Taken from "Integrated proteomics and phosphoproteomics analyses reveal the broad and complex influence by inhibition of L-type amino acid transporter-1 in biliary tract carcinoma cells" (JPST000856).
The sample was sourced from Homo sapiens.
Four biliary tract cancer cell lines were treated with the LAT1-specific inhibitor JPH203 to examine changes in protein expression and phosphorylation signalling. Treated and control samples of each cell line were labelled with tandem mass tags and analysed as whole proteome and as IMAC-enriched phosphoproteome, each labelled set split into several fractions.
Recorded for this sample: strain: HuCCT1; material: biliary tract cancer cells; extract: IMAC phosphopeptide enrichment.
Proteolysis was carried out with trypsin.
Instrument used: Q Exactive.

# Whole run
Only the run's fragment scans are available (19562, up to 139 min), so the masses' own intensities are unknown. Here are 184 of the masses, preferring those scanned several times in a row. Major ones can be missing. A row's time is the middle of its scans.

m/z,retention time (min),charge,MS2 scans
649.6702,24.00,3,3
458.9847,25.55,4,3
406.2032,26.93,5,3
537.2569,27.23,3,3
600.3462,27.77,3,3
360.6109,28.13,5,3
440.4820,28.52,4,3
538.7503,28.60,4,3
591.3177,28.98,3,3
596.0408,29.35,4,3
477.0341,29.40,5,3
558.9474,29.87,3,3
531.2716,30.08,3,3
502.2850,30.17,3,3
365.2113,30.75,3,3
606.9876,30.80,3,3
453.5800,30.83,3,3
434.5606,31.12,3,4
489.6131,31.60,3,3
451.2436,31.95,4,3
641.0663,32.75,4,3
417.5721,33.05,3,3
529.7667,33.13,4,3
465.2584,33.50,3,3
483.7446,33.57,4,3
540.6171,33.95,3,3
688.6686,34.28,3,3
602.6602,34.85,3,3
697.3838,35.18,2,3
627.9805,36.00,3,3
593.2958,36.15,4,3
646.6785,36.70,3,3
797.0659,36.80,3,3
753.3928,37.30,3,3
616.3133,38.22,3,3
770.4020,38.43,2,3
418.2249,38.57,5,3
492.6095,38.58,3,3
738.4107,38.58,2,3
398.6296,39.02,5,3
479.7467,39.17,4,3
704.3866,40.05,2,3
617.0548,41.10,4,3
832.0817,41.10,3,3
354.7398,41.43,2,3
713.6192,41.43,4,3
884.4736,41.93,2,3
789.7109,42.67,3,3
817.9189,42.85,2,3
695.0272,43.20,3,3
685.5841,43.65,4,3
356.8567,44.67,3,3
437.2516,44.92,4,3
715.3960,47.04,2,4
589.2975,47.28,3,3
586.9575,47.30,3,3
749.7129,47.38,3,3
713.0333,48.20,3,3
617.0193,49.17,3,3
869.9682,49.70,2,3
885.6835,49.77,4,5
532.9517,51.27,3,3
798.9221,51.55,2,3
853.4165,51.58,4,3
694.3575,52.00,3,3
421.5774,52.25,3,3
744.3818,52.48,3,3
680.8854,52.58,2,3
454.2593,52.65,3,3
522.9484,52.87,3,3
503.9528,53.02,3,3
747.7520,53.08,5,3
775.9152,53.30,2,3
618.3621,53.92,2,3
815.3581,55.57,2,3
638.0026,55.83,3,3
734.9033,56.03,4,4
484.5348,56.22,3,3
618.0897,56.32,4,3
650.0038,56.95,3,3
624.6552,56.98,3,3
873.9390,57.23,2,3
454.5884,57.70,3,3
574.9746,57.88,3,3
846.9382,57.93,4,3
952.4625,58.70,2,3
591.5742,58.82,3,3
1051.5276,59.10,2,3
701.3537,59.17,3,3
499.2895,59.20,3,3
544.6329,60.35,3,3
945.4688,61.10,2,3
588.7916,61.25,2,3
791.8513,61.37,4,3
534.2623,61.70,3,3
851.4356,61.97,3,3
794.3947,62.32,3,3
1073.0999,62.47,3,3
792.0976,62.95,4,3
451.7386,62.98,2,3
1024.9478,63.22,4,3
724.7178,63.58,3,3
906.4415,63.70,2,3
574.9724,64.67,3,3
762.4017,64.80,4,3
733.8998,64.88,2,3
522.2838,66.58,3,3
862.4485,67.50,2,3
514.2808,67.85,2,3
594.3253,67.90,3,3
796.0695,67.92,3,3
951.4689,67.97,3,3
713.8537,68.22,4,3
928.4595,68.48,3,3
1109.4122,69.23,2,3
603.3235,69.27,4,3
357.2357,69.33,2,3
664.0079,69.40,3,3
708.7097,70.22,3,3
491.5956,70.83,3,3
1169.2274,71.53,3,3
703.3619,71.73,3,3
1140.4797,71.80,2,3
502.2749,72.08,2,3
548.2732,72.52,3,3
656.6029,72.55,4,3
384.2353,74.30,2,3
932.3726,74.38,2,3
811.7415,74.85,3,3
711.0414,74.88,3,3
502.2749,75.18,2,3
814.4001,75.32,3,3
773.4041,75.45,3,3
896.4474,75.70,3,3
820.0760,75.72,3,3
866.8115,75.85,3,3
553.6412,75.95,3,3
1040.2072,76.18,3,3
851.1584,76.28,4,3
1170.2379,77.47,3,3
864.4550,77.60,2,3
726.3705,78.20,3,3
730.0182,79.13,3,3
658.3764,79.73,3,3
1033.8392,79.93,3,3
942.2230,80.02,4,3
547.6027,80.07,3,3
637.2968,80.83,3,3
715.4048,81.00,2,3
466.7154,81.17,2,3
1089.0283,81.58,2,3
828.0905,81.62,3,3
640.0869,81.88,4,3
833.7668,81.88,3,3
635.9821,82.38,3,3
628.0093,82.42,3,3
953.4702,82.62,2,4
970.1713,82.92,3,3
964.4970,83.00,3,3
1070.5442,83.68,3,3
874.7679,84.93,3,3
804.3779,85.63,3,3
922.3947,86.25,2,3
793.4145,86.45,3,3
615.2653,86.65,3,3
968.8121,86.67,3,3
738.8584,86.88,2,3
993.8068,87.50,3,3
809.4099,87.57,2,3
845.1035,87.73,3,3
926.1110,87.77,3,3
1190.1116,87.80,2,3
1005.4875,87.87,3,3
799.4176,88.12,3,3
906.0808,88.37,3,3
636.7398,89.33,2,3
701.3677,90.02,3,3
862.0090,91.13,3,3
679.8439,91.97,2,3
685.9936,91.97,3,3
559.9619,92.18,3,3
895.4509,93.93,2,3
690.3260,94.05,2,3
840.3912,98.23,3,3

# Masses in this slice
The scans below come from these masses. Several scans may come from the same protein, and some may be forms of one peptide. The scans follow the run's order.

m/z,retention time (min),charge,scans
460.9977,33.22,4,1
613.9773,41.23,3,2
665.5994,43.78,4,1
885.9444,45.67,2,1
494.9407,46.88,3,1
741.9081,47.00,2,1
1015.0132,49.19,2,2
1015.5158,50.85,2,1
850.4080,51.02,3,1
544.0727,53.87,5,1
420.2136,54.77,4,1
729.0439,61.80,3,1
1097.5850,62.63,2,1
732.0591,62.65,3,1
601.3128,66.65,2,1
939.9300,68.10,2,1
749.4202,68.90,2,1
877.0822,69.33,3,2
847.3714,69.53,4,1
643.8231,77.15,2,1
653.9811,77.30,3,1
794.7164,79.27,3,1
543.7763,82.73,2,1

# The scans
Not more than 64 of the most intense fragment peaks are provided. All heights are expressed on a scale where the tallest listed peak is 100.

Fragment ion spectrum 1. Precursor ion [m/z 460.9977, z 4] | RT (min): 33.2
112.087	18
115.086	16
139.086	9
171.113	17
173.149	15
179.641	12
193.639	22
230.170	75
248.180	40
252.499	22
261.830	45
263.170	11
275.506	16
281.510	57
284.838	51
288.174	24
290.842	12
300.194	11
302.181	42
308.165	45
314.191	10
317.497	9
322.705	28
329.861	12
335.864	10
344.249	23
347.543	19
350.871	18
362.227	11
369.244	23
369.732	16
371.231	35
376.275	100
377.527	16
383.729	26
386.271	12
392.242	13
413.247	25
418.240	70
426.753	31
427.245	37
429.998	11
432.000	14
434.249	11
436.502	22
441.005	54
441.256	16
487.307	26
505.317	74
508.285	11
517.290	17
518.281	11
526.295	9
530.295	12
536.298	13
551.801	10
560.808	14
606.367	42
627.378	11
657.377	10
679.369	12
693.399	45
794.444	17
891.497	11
Explained peaks: y1 at 376.275, y2 at 505.317, y3 at 606.367, y4 at 693.399, y5 at 794.444, y6 at 891.497, b1 at 386.271, b1++ at 193.639, b4 at 627.378, b4++ at 314.191, b5++ at 392.242, b5+++ at 261.830, b6+++ at 317.497, y2-H2O at 487.307, y11-H3PO4++ at 679.369, b5-NH3++ at 383.729, b6-H3PO4++ at 426.753, prec-H3PO4++++ at 436.502, imm. R-NH3 at 112.087, cleaved tag at 230.170
Proposed sequence: [+229.1629]-RPSGRS[+79.9663]PTSTEK[+229.1629]
Confidence: 99%

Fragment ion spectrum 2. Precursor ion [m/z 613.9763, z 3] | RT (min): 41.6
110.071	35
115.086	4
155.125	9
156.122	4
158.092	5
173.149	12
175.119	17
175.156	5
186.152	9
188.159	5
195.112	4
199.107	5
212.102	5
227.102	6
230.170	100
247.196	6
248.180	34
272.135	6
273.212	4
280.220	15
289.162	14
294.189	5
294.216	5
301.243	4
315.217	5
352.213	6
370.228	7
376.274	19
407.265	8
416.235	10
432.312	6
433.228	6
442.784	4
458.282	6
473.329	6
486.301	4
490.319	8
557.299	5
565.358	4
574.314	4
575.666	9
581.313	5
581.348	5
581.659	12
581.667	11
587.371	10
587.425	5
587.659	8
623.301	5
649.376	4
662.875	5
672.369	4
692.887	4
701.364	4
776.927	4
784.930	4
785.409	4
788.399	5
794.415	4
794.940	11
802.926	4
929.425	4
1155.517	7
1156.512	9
Explained peaks: y1 at 175.119, y2 at 289.162, b1 at 587.425, b1++ at 294.216, b3++ at 407.265, b4++ at 442.784, b5++ at 486.301, y1-NH3 at 158.092, y2-NH3 at 272.135, y8-H3PO4 at 929.425, y10-H3PO4 at 1155.517, b8-H3PO4++ at 662.875, prec-H3PO4+++ at 581.313, imm. H at 110.071, cleaved tag at 230.170, y10-H3PO4 13C at 1156.512
Proposed sequence: [+229.1629]-K[+229.1629]PEASHS[+79.9663]FENR
Confidence: 70%
Other candidates: [+229.1629]-K[+229.1629]PEAS[+79.9663]HSFENR (30%)

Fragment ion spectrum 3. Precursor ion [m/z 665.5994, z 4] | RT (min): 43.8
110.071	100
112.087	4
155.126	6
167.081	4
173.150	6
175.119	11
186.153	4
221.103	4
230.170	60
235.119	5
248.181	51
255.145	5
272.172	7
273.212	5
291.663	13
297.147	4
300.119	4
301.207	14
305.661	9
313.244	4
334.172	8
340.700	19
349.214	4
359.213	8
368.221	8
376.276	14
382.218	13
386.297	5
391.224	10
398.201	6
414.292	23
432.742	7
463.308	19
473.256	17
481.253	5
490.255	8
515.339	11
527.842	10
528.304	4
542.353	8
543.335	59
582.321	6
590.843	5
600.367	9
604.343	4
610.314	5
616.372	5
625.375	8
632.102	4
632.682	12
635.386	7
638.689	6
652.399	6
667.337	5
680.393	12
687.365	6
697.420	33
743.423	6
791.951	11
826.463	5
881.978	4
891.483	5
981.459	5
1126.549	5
Explained peaks: y1 at 376.276, y2 at 463.308, y3 at 600.367, y4 at 697.420, y4++ at 349.214, y5++ at 527.842, y7++ at 635.386, y9++ at 743.423, y10++ at 791.951, y10+++ at 528.304, b1 at 301.207, b2 at 414.292, b3 at 543.335, b4 at 680.393, b4++ at 340.700, y11-H2O++ at 826.463, y12-NH3++ at 891.483, b5-H3PO4++ at 382.218, b7-H3PO4++ at 490.255, a1 at 273.212, a2 at 386.297, a3 at 515.339, a4 at 652.399, internal PH at 235.119, imm. H at 110.071, cleaved tag at 230.170
Proposed sequence: [+229.1629]-ALQ[+0.9840]HT[+79.9663]ESPSETNK[+229.1629]PHSK[+229.1629]
Confidence: 90%

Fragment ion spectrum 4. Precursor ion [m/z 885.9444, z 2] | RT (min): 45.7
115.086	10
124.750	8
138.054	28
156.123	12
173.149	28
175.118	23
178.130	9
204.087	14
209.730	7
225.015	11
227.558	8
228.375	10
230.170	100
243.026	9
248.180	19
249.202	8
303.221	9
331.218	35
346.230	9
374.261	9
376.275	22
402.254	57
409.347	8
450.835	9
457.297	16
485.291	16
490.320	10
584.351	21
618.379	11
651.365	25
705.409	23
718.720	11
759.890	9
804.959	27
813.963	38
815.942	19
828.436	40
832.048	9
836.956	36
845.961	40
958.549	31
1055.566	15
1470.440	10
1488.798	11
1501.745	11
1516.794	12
Explained peaks: y1 at 376.275, y2 at 490.320, y3 at 618.379, y4 at 705.409, y7 at 958.549, b1 at 331.218, b2 at 402.254, b3-CH4SO at 485.291, a1 at 303.221, a2 at 374.261, prec-H3PO4++ at 836.956, cleaved tag at 230.170
Proposed sequence: [+229.1629]-TAM[+15.9949]PS[+79.9663]PGVSQNK[+229.1629]
Confidence: 99%

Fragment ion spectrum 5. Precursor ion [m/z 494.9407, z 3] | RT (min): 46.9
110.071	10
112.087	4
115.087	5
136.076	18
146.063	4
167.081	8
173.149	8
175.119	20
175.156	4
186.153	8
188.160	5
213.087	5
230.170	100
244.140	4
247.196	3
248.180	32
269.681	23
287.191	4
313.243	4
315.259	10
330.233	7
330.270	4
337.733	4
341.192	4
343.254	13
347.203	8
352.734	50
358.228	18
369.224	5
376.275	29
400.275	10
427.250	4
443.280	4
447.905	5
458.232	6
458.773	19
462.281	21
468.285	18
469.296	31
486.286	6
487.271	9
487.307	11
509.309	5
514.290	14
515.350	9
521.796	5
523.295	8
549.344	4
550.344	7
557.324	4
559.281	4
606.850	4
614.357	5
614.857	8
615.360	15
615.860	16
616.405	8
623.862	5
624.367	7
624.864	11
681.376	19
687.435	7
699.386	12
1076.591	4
Explained peaks: y1 at 376.275, y4++ at 352.734, y6++ at 458.773, b1 at 343.254, b2 at 400.275, y2-NH3 at 515.350, y4-NH3 at 687.435, y8-H3PO4++ at 521.796, b3-H3PO4 at 469.296, b5-H3PO4 at 681.376, a1 at 315.259, prec-H3PO4+++ at 462.281, imm. R-NH3 at 112.087, cleaved tag at 230.170
Proposed sequence: [+229.1629]-LGS[+79.9663]PDATRK[+229.1629]
Confidence: 99%

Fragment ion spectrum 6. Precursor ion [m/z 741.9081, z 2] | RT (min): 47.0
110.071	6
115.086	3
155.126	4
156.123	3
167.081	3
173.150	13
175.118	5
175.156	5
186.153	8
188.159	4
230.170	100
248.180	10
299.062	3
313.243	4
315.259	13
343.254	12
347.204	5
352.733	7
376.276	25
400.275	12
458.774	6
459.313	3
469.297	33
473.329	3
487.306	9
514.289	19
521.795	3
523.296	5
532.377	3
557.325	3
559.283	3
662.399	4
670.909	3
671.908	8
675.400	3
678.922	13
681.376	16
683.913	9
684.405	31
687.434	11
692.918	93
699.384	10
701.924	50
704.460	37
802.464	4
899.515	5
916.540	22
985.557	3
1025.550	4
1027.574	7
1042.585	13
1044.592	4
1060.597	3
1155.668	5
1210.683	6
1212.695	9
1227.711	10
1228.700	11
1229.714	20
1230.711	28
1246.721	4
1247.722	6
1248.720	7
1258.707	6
Same neutral mass as scan 5, in a different charge state and at about the same time. Shared peaks include scan 5's b1, b2, y1, y4++ and y6++.
Explained peaks: y1 at 376.276, y2 at 532.377, y4 at 704.460, y4++ at 352.733, y6 at 916.540, y6++ at 458.774, b1 at 343.254, b2 at 400.275, y4-NH3 at 687.434, y5-NH3 at 802.464, y6-NH3 at 899.515, y7-H3PO4 at 985.557, y8-H3PO4 at 1042.585, y8-H3PO4++ at 521.795, b3-H3PO4 at 469.297, b5-H3PO4 at 681.376, a1 at 315.259, prec-H3PO4++ at 692.918, cleaved tag at 230.170
Proposed sequence: [+229.1629]-LGS[+79.9663]PDATRK[+229.1629]
Confidence: 99%

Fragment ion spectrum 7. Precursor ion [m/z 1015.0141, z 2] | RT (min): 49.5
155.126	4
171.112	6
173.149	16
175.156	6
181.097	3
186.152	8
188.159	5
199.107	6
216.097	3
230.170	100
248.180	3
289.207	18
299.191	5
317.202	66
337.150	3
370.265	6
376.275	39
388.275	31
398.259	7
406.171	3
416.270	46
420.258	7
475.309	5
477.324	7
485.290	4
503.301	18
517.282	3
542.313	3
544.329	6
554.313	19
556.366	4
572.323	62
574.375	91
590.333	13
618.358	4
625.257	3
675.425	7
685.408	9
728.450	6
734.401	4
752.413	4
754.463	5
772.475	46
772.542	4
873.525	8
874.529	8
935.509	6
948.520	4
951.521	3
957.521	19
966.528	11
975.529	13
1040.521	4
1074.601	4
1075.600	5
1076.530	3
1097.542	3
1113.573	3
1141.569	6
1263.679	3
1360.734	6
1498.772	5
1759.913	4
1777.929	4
Explained peaks: y1 at 376.275, y2 at 477.324, y3 at 574.375, y4 at 675.425, y5 at 772.475, y6 at 873.525, y8 at 1074.601, b1 at 317.202, b2 at 416.270, b3 at 503.301, b4 at 590.333, y3-H2O at 556.366, y5-H2O at 754.463, b2-H2O at 398.259, b3-H2O at 485.290, b4-H2O at 572.323, a1 at 289.207, a2 at 388.275, a3 at 475.309, internal TP-CO at 171.112, internal TP-H2O at 181.097, internal TP at 199.107, internal NT at 216.097, cleaved tag at 230.170, y6 13C at 874.529, y8 13C at 1075.600
Proposed sequence: [+229.1629]-SVSSPT[+79.9663]SSNTPTPTK[+229.1629]
Confidence: 90%
Other candidates: [+229.1629]-SVSS[+79.9663]PTSSNTPTPTK[+229.1629] (10%)

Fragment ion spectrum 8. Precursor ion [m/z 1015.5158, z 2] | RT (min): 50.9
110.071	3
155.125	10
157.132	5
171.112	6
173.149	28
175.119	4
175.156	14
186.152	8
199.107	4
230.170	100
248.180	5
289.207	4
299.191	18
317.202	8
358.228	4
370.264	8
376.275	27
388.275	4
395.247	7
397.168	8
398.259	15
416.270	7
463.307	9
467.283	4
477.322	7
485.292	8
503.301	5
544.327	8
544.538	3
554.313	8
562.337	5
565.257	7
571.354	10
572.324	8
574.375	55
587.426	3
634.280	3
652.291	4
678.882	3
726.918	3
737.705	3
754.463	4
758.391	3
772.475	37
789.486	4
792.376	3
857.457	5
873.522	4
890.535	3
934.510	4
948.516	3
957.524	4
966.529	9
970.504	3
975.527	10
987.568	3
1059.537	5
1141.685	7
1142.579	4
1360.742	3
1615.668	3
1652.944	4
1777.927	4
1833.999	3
Explained peaks: y1 at 376.275, y2 at 477.322, y3 at 574.375, y5 at 772.475, y6 at 873.522, y7 at 987.568, b1 at 317.202, b2 at 416.270, b3 at 503.301, y5-H2O at 754.463, y13-H3PO4++ at 758.391, b2-H2O at 398.259, b3-H2O at 485.292, b4-H3PO4 at 572.324, b4-H2O at 652.291, b7-H3PO4 at 857.457, a1 at 289.207, a2 at 388.275, cleaved tag at 230.170
Proposed sequence: [+229.1629]-SVSS[+79.9663]PTSSNTPTPTK[+229.1629] with an M+1 precursor
Confidence: 95%

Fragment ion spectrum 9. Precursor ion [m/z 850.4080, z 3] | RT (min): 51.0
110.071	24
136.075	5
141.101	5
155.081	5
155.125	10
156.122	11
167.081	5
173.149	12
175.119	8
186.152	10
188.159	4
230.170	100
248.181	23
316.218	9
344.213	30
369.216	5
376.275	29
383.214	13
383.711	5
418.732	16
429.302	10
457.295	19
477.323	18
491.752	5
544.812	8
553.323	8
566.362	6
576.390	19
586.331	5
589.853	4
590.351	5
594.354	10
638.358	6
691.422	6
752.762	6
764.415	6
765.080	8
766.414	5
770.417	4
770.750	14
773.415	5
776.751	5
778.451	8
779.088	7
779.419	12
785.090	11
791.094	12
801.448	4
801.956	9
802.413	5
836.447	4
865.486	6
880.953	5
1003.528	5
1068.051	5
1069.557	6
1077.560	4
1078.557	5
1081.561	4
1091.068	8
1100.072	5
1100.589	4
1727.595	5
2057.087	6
Explained peaks: y1 at 376.275, y2 at 477.323, y3 at 576.390, y4 at 691.422, y5 at 778.451, y6 at 865.486, b1 at 344.213, b2 at 457.295, b3 at 594.354, b5++ at 383.214, b6 at 836.447, b6++ at 418.732, b8++ at 553.323, y9-H3PO4 at 1078.557, b8-NH3++ at 544.812, b10-H3PO4++ at 638.358, a1 at 316.218, a2 at 429.302, a3 at 566.362, imm. H at 110.071, cleaved tag at 230.170
Proposed sequence: [+229.1629]-NIHGNALRTS[+79.9663]GSS[+79.9663]SSDVTK[+229.1629]
Confidence: 40%
Other candidates: [+229.1629]-NIHGNALRTS[+79.9663]GS[+79.9663]SSSDVTK[+229.1629] (30%); [+229.1629]-NIHGNALRT[+79.9663]SGSS[+79.9663]SSDVTK[+229.1629] (10%); [+229.1629]-NIHGNALRT[+79.9663]SGS[+79.9663]SSSDVTK[+229.1629] (10%)

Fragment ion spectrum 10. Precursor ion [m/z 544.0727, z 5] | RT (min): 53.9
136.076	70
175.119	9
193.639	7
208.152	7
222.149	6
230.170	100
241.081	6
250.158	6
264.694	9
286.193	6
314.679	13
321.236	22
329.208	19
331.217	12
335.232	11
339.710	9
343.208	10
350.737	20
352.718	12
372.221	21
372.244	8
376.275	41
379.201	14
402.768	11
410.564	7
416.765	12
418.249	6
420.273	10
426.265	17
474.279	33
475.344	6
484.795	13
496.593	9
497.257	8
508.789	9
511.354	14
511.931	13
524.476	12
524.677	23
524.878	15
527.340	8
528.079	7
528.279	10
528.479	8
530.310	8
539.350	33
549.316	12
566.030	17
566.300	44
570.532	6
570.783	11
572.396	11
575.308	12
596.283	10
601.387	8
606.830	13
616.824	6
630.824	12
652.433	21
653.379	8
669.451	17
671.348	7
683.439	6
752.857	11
Explained peaks: y1 at 376.275, y4++ at 350.737, y5+++ at 286.193, y6+++ at 329.208, y7+++ at 372.221, y8+++ at 410.564, y10+++ at 496.593, b1++ at 193.639, b2++ at 222.149, b4++ at 335.232, b5++ at 416.765, b6++ at 474.279, y4-NH3 at 683.439, y5-NH3++ at 420.273, y6-NH3++ at 484.795, y7-NH3++ at 549.316, y8-NH3++ at 606.830, y9-NH3++ at 671.348, b2-NH3 at 426.265, b3-NH3 at 539.350, b4-NH3 at 652.433, b7-H3PO4++ at 508.789, b8-H3PO4++ at 566.300, b9-H3PO4++ at 630.824, b11-H3PO4++ at 752.857, prec-H3PO4^5 at 524.476, imm. Y at 136.076, cleaved tag at 230.170, prec-H3PO4^5 13C at 524.677, prec-H3PO4^5 13C2 at 524.878
Proposed sequence: [+229.1629]-RGLLYDS[+79.9663]DEEDEERPARK[+229.1629]
Confidence: 99%

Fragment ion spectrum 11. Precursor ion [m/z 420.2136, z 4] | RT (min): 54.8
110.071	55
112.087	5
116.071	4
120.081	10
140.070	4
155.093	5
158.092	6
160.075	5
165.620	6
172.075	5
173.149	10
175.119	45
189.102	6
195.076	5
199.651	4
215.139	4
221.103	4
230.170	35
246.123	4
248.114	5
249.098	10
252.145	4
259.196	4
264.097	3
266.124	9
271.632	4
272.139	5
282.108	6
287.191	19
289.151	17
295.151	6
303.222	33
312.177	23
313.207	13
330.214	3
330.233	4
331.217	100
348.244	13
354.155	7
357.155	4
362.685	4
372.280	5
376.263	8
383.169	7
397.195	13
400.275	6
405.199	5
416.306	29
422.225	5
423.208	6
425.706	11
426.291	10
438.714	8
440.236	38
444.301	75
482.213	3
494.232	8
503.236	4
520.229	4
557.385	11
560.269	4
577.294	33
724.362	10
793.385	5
Explained peaks: y1 at 175.119, y2 at 312.177, y3 at 440.236, y4 at 577.294, y4++ at 289.151, y5 at 724.362, y5++ at 362.685, b1 at 331.217, b2 at 444.301, b3 at 557.385, y1-NH3 at 158.092, y2-NH3 at 295.151, y3-H2O at 422.225, y3-NH3 at 423.208, y4-NH3 at 560.269, y6-H3PO4 at 793.385, y6-H3PO4++ at 397.195, b2-H2O at 426.291, a1 at 303.222, a2 at 416.306, internal HQ at 266.124, imm. H at 110.071, imm. R-NH3 at 112.087, imm. F at 120.081, cleaved tag at 230.170
Proposed sequence: [+229.1629]-TILETS[+79.9663]FHQHR
Confidence: 95%

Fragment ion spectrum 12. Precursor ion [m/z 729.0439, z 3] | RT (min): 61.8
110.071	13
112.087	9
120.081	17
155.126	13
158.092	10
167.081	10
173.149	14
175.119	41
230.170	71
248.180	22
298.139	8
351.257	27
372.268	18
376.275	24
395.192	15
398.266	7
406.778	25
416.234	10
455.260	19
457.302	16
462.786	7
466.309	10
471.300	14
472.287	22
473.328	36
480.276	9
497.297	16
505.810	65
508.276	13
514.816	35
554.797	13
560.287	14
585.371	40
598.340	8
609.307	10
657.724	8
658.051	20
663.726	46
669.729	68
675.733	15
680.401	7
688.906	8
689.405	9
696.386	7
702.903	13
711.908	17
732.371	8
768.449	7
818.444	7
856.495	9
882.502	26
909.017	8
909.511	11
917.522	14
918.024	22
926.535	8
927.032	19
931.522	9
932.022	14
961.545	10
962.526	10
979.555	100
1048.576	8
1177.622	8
Explained peaks: y1 at 175.119, y4 at 472.287, y5 at 585.371, y8 at 882.502, y9 at 979.555, b2++ at 372.268, y1-NH3 at 158.092, y4-NH3 at 455.260, y9-H2O at 961.545, y9-NH3 at 962.526, y10-H3PO4 at 1048.576, y11-H3PO4 at 1177.622, b3-H3PO4++ at 406.778, b4-H3PO4++ at 471.300, b5-H3PO4++ at 554.797, prec-H3PO4+++ at 696.386, internal PAE at 298.139, internal PPAE at 395.192, internal PPAEL at 508.276, imm. R-NH3 at 112.087, cleaved tag at 230.170
Proposed sequence: [+229.1629]-K[+229.1629]RS[+79.9663]ES[+79.9663]PPAELPSLR
Confidence: 99%

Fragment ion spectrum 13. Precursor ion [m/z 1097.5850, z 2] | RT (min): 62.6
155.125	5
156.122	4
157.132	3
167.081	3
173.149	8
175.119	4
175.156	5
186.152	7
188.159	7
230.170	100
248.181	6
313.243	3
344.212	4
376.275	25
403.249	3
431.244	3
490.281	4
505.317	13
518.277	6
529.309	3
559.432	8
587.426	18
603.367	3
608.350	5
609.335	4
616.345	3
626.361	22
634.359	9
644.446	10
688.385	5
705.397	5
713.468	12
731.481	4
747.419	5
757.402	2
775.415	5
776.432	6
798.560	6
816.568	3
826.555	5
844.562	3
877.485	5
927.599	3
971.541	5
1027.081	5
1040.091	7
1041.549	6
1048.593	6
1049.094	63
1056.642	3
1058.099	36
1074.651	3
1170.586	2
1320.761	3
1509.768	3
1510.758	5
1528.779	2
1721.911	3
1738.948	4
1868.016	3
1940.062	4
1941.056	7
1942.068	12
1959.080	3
Explained peaks: y1 at 376.275, y2 at 505.317, y3 at 634.359, y4 at 705.397, y5 at 776.432, y6 at 877.485, b1 at 587.426, b2 at 644.446, b3 at 731.481, b4 at 844.562, y3-H2O at 616.345, y12-H3PO4 at 1509.768, b3-H2O at 713.468, b4-H2O at 826.555, b5-H3PO4 at 927.599, b6-H3PO4 at 1056.642, b8-H3PO4 at 1320.761, a1 at 559.432, a4 at 816.568, prec-H3PO4++ at 1048.593, cleaved tag at 230.170
Proposed sequence: [+229.1629]-K[+229.1629]GSIT[+79.9663]EYTAAEEK[+229.1629]
Confidence: 75%
Other candidates: [+229.1629]-K[+229.1629]GSITEYT[+79.9663]AAEEK[+229.1629] (15%); [+229.1629]-K[+229.1629]GSITEY[+79.9663]TAAEEK[+229.1629] (10%)

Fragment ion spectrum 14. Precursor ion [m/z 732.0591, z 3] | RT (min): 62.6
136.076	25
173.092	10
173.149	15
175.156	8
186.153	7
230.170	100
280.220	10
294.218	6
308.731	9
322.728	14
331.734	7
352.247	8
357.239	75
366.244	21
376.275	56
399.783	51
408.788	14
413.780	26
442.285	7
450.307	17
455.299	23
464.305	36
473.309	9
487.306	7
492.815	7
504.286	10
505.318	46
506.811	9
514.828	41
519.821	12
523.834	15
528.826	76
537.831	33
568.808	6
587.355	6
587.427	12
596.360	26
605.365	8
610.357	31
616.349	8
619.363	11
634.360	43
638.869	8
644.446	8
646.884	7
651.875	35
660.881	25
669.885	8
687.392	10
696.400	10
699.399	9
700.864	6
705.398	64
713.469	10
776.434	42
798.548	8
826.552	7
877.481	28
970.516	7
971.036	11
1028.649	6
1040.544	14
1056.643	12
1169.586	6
Explained peaks: y1 at 376.275, y2 at 505.318, y3 at 634.360, y4 at 705.398, y5 at 776.434, y6 at 877.481, y7 at 1040.544, y8 at 1169.586, b1 at 587.427, b1++ at 294.218, b2 at 644.446, b2++ at 322.728, y2-H2O at 487.306, y3-H2O at 616.349, y4-H2O at 687.392, b3-H3PO4 at 713.469, b3-H3PO4++ at 357.239, b4-H3PO4 at 826.552, b4-H3PO4++ at 413.780, b5-H3PO4++ at 464.305, b5-H2O++ at 504.286, b6-H3PO4 at 1056.643, b6-H3PO4++ at 528.826, b6-H2O++ at 568.808, b7-H3PO4++ at 610.357, b8-H3PO4++ at 660.881, b8-H2O++ at 700.864, b9-H3PO4++ at 696.400, prec-H3PO4+++ at 699.399, internal TA at 173.092, imm. Y at 136.076, cleaved tag at 230.170
Proposed sequence: [+229.1629]-K[+229.1629]GS[+79.9663]ITEYTAAEEK[+229.1629]
Confidence: 95%

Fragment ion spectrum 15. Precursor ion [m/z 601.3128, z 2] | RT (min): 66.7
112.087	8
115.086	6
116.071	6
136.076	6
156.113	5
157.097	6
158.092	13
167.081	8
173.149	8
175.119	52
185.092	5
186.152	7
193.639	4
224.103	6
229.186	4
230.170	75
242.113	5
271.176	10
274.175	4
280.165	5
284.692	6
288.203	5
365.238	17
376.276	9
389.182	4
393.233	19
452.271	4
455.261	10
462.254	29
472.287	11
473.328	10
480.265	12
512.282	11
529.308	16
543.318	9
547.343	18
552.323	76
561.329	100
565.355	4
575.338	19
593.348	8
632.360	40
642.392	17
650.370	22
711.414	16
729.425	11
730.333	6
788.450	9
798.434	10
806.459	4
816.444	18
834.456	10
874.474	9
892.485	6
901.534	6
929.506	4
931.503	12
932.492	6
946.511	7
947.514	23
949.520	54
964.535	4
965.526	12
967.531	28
Explained peaks: y1 at 175.119, y2 at 288.203, y4 at 472.287, y5 at 529.308, y6 at 642.392, b1 at 393.233, b4 at 730.333, y1-NH3 at 158.092, y2-NH3 at 271.176, y4-NH3 at 455.261, y5-NH3 at 512.282, y7-H3PO4 at 711.414, b2-H3PO4 at 462.254, b3-H3PO4 at 575.338, b4-H3PO4 at 632.360, b6-H3PO4 at 816.444, a1 at 365.238, prec-H3PO4++ at 552.323, internal PS-CO at 157.097, internal PS-H2O at 167.081, internal PS at 185.092, internal GPS-H2O at 224.103, internal GPS at 242.113, imm. R-NH3 at 112.087, imm. Y at 136.076, cleaved tag at 230.170
Proposed sequence: [+229.1629]-YS[+79.9663]LGPSLR
Confidence: 99%

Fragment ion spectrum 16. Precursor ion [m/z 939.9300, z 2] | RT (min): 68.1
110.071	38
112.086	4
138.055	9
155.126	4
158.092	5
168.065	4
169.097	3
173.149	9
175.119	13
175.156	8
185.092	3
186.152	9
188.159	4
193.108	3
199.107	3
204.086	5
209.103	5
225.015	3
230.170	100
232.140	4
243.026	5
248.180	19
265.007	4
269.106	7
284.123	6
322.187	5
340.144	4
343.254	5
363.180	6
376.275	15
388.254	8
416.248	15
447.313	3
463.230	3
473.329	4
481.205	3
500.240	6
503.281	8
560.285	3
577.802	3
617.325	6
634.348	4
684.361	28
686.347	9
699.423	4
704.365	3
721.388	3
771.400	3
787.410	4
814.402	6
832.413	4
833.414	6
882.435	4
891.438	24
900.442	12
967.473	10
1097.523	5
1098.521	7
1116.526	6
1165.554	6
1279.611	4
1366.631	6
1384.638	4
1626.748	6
Explained peaks: y1 at 175.119, y2 at 232.140, y3 at 363.180, y4 at 500.240, y6 at 684.361, y9 at 967.473, b1 at 416.248, b2 at 503.281, b3 at 617.325, y1-NH3 at 158.092, b4-H3PO4 at 686.347, b5-H3PO4 at 814.402, b8-H3PO4 at 1097.523, a1 at 388.254, internal PAD at 284.123, internal LAH at 322.187, internal AHM at 340.144, imm. H at 110.071, imm. R-NH3 at 112.086, cleaved tag at 230.170, b8-H3PO4 13C at 1098.521
Proposed sequence: [+229.1629]-WSNS[+79.9663]QPADLAHMGR
Confidence: 99%

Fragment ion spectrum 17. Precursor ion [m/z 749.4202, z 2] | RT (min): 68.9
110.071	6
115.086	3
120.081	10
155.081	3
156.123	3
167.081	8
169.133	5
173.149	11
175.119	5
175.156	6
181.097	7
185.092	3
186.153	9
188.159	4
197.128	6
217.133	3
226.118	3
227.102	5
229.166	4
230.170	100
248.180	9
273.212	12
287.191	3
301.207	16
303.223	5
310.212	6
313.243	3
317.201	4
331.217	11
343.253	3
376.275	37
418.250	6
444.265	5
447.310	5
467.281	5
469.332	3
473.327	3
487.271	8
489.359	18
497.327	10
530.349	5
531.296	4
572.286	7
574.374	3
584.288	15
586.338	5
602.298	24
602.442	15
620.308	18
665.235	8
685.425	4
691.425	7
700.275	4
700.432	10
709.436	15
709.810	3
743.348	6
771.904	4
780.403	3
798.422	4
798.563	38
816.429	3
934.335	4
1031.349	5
Explained peaks: y1 at 376.275, y2 at 489.359, y3 at 602.442, y5 at 798.563, b1 at 331.217, b2 at 418.250, b4 at 700.275, b3-H3PO4 at 487.271, b4-H3PO4 at 602.298, b6-H3PO4 at 798.422, a1 at 303.223, prec-H3PO4++ at 700.432, internal PVL at 310.212, cleaved tag at 230.170
Proposed sequence: [+229.1629]-TSS[+79.9663]DPVLLK[+229.1629]
Confidence: 95%

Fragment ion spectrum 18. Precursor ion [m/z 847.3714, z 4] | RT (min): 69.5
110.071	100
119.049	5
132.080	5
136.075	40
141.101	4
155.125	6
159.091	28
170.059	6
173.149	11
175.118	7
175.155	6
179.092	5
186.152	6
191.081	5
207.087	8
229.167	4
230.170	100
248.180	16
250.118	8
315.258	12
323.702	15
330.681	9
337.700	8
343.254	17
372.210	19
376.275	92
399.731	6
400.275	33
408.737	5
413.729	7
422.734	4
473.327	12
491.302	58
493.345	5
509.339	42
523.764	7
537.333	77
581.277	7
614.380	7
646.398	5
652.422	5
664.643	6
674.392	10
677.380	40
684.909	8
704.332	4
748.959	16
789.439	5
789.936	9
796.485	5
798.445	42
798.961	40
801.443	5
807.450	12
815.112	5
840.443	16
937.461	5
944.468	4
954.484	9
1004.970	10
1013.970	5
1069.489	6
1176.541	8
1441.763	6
Explained peaks: y1 at 376.275, y2 at 491.302, y3 at 677.380, y4 at 840.443, y5 at 954.484, b1 at 343.254, b2 at 400.275, b3 at 537.333, b4 at 674.392, b4++ at 337.700, y3-NH3++ at 330.681, y5-NH3 at 937.461, b5-H3PO4++ at 372.210, b6-H3PO4++ at 422.734, b8-H3PO4++ at 523.764, b9-H3PO4++ at 581.277, a1 at 315.258, a3 at 509.339, a4 at 646.398, imm. H at 110.071, imm. Y at 136.075, imm. W at 159.091, cleaved tag at 230.170
Proposed sequence: [+229.1629]-IGHHS[+79.9663]TSDDSSAYRS[+79.9663]VDEVNYWDK[+229.1629]
Confidence: 35%
Other candidates: [+229.1629]-IGHHS[+79.9663]TSDDSSAY[+79.9663]RSVDEVNYWDK[+229.1629] (30%); [+229.1629]-IGHHS[+79.9663]TSDDSS[+79.9663]AYRSVDEVNYWDK[+229.1629] (15%); [+229.1629]-IGHHS[+79.9663]TSDDS[+79.9663]SAYRSVDEVNYWDK[+229.1629] (10%)

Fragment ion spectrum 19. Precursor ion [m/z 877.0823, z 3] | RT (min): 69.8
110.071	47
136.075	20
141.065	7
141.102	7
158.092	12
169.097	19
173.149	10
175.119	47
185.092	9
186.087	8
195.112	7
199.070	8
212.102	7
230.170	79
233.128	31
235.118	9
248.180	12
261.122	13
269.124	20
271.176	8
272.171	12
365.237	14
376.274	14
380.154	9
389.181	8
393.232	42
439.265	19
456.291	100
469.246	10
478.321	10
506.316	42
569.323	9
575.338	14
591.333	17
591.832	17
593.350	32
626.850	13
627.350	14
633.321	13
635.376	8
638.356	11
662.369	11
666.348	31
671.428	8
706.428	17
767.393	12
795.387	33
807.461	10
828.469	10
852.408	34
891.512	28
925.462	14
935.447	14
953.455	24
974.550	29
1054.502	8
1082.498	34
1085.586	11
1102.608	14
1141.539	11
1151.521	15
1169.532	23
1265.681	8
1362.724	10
Explained peaks: y1 at 175.119, y4 at 456.291, y5 at 593.350, y6 at 706.428, y8 at 891.512, b1 at 393.232, b2 at 506.316, b3 at 666.348, b4 at 795.387, b5 at 852.408, b6 at 953.455, b7 at 1082.498, b8 at 1169.532, y1-NH3 at 158.092, y2-NH3 at 271.176, y4-NH3 at 439.265, y9-H3PO4 at 974.550, y10-H3PO4 at 1102.608, y11-H3PO4 at 1265.681, y12-H3PO4 at 1362.724, b6-H2O at 935.447, b8-H2O at 1151.521, a1 at 365.237, a2 at 478.321, a3 at 638.356, a4 at 767.393, a6 at 925.462, a7 at 1054.502, a8 at 1141.539, internal PA-CO at 141.102, internal PA at 169.097, internal SP at 185.092, internal GQ at 186.087, internal PY-CO at 233.128, internal HP at 235.118, internal PY at 261.122, internal PYQ at 389.181, imm. H at 110.071, imm. Y at 136.075, cleaved tag at 230.170
Proposed sequence: [+229.1629]-YLC[+57.0215]EGTESPYQT[+79.9663]GQLHPAIR
Confidence: 99%

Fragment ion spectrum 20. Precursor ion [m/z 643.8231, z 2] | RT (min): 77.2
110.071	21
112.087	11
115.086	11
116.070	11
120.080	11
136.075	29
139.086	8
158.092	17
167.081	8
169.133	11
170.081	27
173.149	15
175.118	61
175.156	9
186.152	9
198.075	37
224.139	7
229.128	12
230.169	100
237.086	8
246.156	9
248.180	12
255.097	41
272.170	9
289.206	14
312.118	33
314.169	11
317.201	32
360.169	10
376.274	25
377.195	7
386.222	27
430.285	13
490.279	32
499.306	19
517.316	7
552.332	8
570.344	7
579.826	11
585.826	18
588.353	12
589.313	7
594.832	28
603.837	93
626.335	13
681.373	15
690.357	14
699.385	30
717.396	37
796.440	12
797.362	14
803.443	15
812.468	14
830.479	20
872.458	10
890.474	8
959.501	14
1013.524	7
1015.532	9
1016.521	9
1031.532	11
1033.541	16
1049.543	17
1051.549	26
Explained peaks: y1 at 175.118, y2 at 246.156, y3 at 377.195, y4 at 490.279, y6 at 690.357, y7 at 803.443, b1 at 317.201, b5 at 797.362, y1-NH3 at 158.092, y2-NH3 at 229.128, y3-NH3 at 360.169, y8-H3PO4 at 872.458, b2-H3PO4 at 386.222, b3-H3PO4 at 499.306, b4-H3PO4 at 570.344, b5-H3PO4 at 699.385, b6-H3PO4 at 812.468, a1 at 289.206, prec-H3PO4++ at 594.832, internal LAE at 314.169, imm. R-NH3 at 112.087, cleaved tag at 230.169
Proposed sequence: [+229.1629]-SS[+79.9663]LAELMAR
Confidence: 95%
Other candidates: [+229.1629]-S[+79.9663]SLAELMAR (5%)

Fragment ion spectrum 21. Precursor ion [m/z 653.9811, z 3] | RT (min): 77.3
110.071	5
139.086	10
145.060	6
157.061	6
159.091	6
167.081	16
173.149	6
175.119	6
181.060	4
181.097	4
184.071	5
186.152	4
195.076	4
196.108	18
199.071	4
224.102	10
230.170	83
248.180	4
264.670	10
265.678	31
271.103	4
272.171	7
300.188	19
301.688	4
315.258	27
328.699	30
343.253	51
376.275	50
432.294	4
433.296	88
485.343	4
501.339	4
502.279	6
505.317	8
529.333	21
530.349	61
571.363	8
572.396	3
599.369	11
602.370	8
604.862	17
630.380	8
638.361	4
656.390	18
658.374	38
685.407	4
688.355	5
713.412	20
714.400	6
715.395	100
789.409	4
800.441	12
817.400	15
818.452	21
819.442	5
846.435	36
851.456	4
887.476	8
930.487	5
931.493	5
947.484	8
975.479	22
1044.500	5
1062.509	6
Explained peaks: y1 at 376.275, y2 at 433.296, y3 at 530.349, y3++ at 265.678, b1 at 343.253, b2 at 529.333, b3 at 658.374, b4 at 715.395, b5 at 846.435, b6 at 975.479, b7 at 1062.509, y4-H3PO4 at 599.369, y4-H3PO4++ at 300.188, y5-H3PO4 at 656.390, y5-H3PO4++ at 328.699, y6-H3PO4 at 713.412, y7-H3PO4 at 800.441, y8-H3PO4 at 887.476, b7-H2O at 1044.500, a1 at 315.258, a2 at 501.339, a3 at 630.380, a6 at 947.484, internal SG at 145.060, imm. W at 159.091, cleaved tag at 230.170
Proposed sequence: [+229.1629]-IWEGMESSGGS[+79.9663]PGK[+229.1629]
Confidence: 99%

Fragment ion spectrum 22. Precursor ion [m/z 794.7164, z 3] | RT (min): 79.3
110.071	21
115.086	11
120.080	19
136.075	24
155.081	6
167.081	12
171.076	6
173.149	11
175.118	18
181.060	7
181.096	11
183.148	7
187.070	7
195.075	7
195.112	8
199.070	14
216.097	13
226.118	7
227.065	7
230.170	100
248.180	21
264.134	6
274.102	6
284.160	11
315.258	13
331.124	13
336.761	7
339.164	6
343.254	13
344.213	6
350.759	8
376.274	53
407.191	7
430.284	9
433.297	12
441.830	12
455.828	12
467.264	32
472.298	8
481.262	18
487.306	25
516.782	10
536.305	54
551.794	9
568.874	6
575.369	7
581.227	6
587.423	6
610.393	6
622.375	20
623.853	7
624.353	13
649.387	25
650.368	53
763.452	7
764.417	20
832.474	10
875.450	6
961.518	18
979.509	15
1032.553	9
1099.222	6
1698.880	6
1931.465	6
Explained peaks: y1 at 376.274, y2 at 536.305, y3 at 649.387, y4 at 764.417, y6 at 979.509, b1 at 343.254, b2 at 430.284, b3 at 487.306, b4 at 650.368, b5 at 763.452, y5-NH3 at 875.450, b6-H3PO4 at 832.474, b7-H3PO4 at 961.518, b8-H3PO4 at 1032.553, a1 at 315.258, a4 at 622.375, internal ASG at 216.097, internal SGE at 274.102, internal SQD at 331.124, imm. Y at 136.075, cleaved tag at 230.170
Proposed sequence: [+229.1629]-ISGYIS[+79.9663]EASGESQDIC[+57.0215]K[+229.1629]
Confidence: 99%

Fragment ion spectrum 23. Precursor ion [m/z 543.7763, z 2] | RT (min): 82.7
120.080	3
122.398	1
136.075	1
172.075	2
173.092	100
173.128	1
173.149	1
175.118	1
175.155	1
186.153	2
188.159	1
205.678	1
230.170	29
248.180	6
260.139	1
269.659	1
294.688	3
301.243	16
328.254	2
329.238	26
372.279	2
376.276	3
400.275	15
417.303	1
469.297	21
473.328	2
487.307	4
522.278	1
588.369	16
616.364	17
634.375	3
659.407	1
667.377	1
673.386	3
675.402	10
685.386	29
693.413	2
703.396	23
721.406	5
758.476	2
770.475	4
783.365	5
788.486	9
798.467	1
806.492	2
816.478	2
Explained peaks: y2 at 173.092, b1 at 329.238, b2 at 400.275, b3 at 487.307, b4 at 634.375, b3-H2O at 469.297, b4-H2O at 616.364, b5-H3PO4 at 703.396, b5-H2O at 783.365, b6-H3PO4 at 816.478, a1 at 301.243, a2 at 372.279, imm. F at 120.080, cleaved tag at 230.170
Proposed sequence: [+229.1629]-VASFS[+79.9663]IPG
Confidence: 85%
Other candidates: [+229.1629]-VAS[+79.9663]FSIPG (10%)

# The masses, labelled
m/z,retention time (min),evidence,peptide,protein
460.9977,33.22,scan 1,[+229.1629]-RPSGRS[+79.9663]PTSTEK[+229.1629],PLEKHG3
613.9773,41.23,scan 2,[+229.1629]-K[+229.1629]PEASHS[+79.9663]FENR (site uncertain),NDUFV3
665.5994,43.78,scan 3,[+229.1629]-ALQ[+0.9840]HT[+79.9663]ESPSETNK[+229.1629]PHSK[+229.1629],TRIP12
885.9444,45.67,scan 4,[+229.1629]-TAM[+15.9949]PS[+79.9663]PGVSQNK[+229.1629],BCL9L
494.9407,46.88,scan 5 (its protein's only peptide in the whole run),[+229.1629]-LGS[+79.9663]PDATRK[+229.1629],RGS14 (rests on one peptide)
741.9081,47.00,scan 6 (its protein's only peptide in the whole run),[+229.1629]-LGS[+79.9663]PDATRK[+229.1629],RGS14 (rests on one peptide)
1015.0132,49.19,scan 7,[+229.1629]-SVSSPT[+79.9663]SSNTPTPTK[+229.1629] (site uncertain),SPECC1
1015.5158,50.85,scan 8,[+229.1629]-SVSS[+79.9663]PTSSNTPTPTK[+229.1629] with an M+1 precursor,SPECC1
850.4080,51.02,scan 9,[+229.1629]-NIHGNALRTS[+79.9663]GSS[+79.9663]SSDVTK[+229.1629] (site uncertain),SPECC1
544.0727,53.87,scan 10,[+229.1629]-RGLLYDS[+79.9663]DEEDEERPARK[+229.1629],MCM2
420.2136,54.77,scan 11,[+229.1629]-TILETS[+79.9663]FHQHR,SPECC1
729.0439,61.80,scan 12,[+229.1629]-K[+229.1629]RS[+79.9663]ES[+79.9663]PPAELPSLR,TRIP12
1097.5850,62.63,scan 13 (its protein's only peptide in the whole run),[+229.1629]-K[+229.1629]GSIT[+79.9663]EYTAAEEK[+229.1629] (site uncertain),BNIP2 (rests on one peptide)
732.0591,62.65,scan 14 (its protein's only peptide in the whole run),[+229.1629]-K[+229.1629]GS[+79.9663]ITEYTAAEEK[+229.1629],BNIP2 (rests on one peptide)
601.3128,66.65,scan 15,[+229.1629]-YS[+79.9663]LGPSLR,ITPR3
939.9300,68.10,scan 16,[+229.1629]-WSNS[+79.9663]QPADLAHMGR,SH2D3A
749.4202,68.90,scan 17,[+229.1629]-TSS[+79.9663]DPVLLK[+229.1629],SH2D3A
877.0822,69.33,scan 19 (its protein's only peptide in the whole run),[+229.1629]-YLC[+57.0215]EGTESPYQT[+79.9663]GQLHPAIR,PTPRK (rests on one peptide)
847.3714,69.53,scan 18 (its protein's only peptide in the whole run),[+229.1629]-IGHHS[+79.9663]TSDDSSAYRS[+79.9663]VDEVNYWDK[+229.1629] (site uncertain),BCKDHA (rests on one peptide)
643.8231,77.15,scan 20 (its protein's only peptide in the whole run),[+229.1629]-SS[+79.9663]LAELMAR (site uncertain),WWC3 (rests on one peptide)
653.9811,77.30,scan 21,[+229.1629]-IWEGMESSGGS[+79.9663]PGK[+229.1629],PLEKHG3
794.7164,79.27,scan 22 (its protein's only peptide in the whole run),[+229.1629]-ISGYIS[+79.9663]EASGESQDIC[+57.0215]K[+229.1629],ZNF165 (rests on one peptide)
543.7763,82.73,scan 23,[+229.1629]-VASFS[+79.9663]IPG (site uncertain),ITPR3

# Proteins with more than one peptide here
- Scans 1 and 21: 2 peptides of Pleckstrin homology domain-containing family G member 3 (PLEKHG3, A1L390). These scans cover residues 483-494 and 817-830 of its 1219 residues.
- Scans 3 and 12: 2 peptides of E3 ubiquitin-protein ligase TRIP12 (TRIP12, Q14669). These scans cover residues 94-110 and 308-321 of its 1992 residues.
- Scans 7, 8, 9 and 11: 3 peptides of Cytospin-B (SPECC1, Q5M775). These scans cover residues 131-145, 303-321 and 420-430 of its 1068 residues.
- Scans 15 and 23: 2 peptides of Inositol 1,4,5-trisphosphate-gated calcium channel ITPR3 (ITPR3, Q14573). These scans cover residues 1830-1837 and 1842-1849 of its 2671 residues.
- Scans 16 and 17: 2 peptides of SH2 domain-containing protein 3A (SH2D3A, Q9BRG2). These scans cover residues 144-157 and 178-186 of its 576 residues.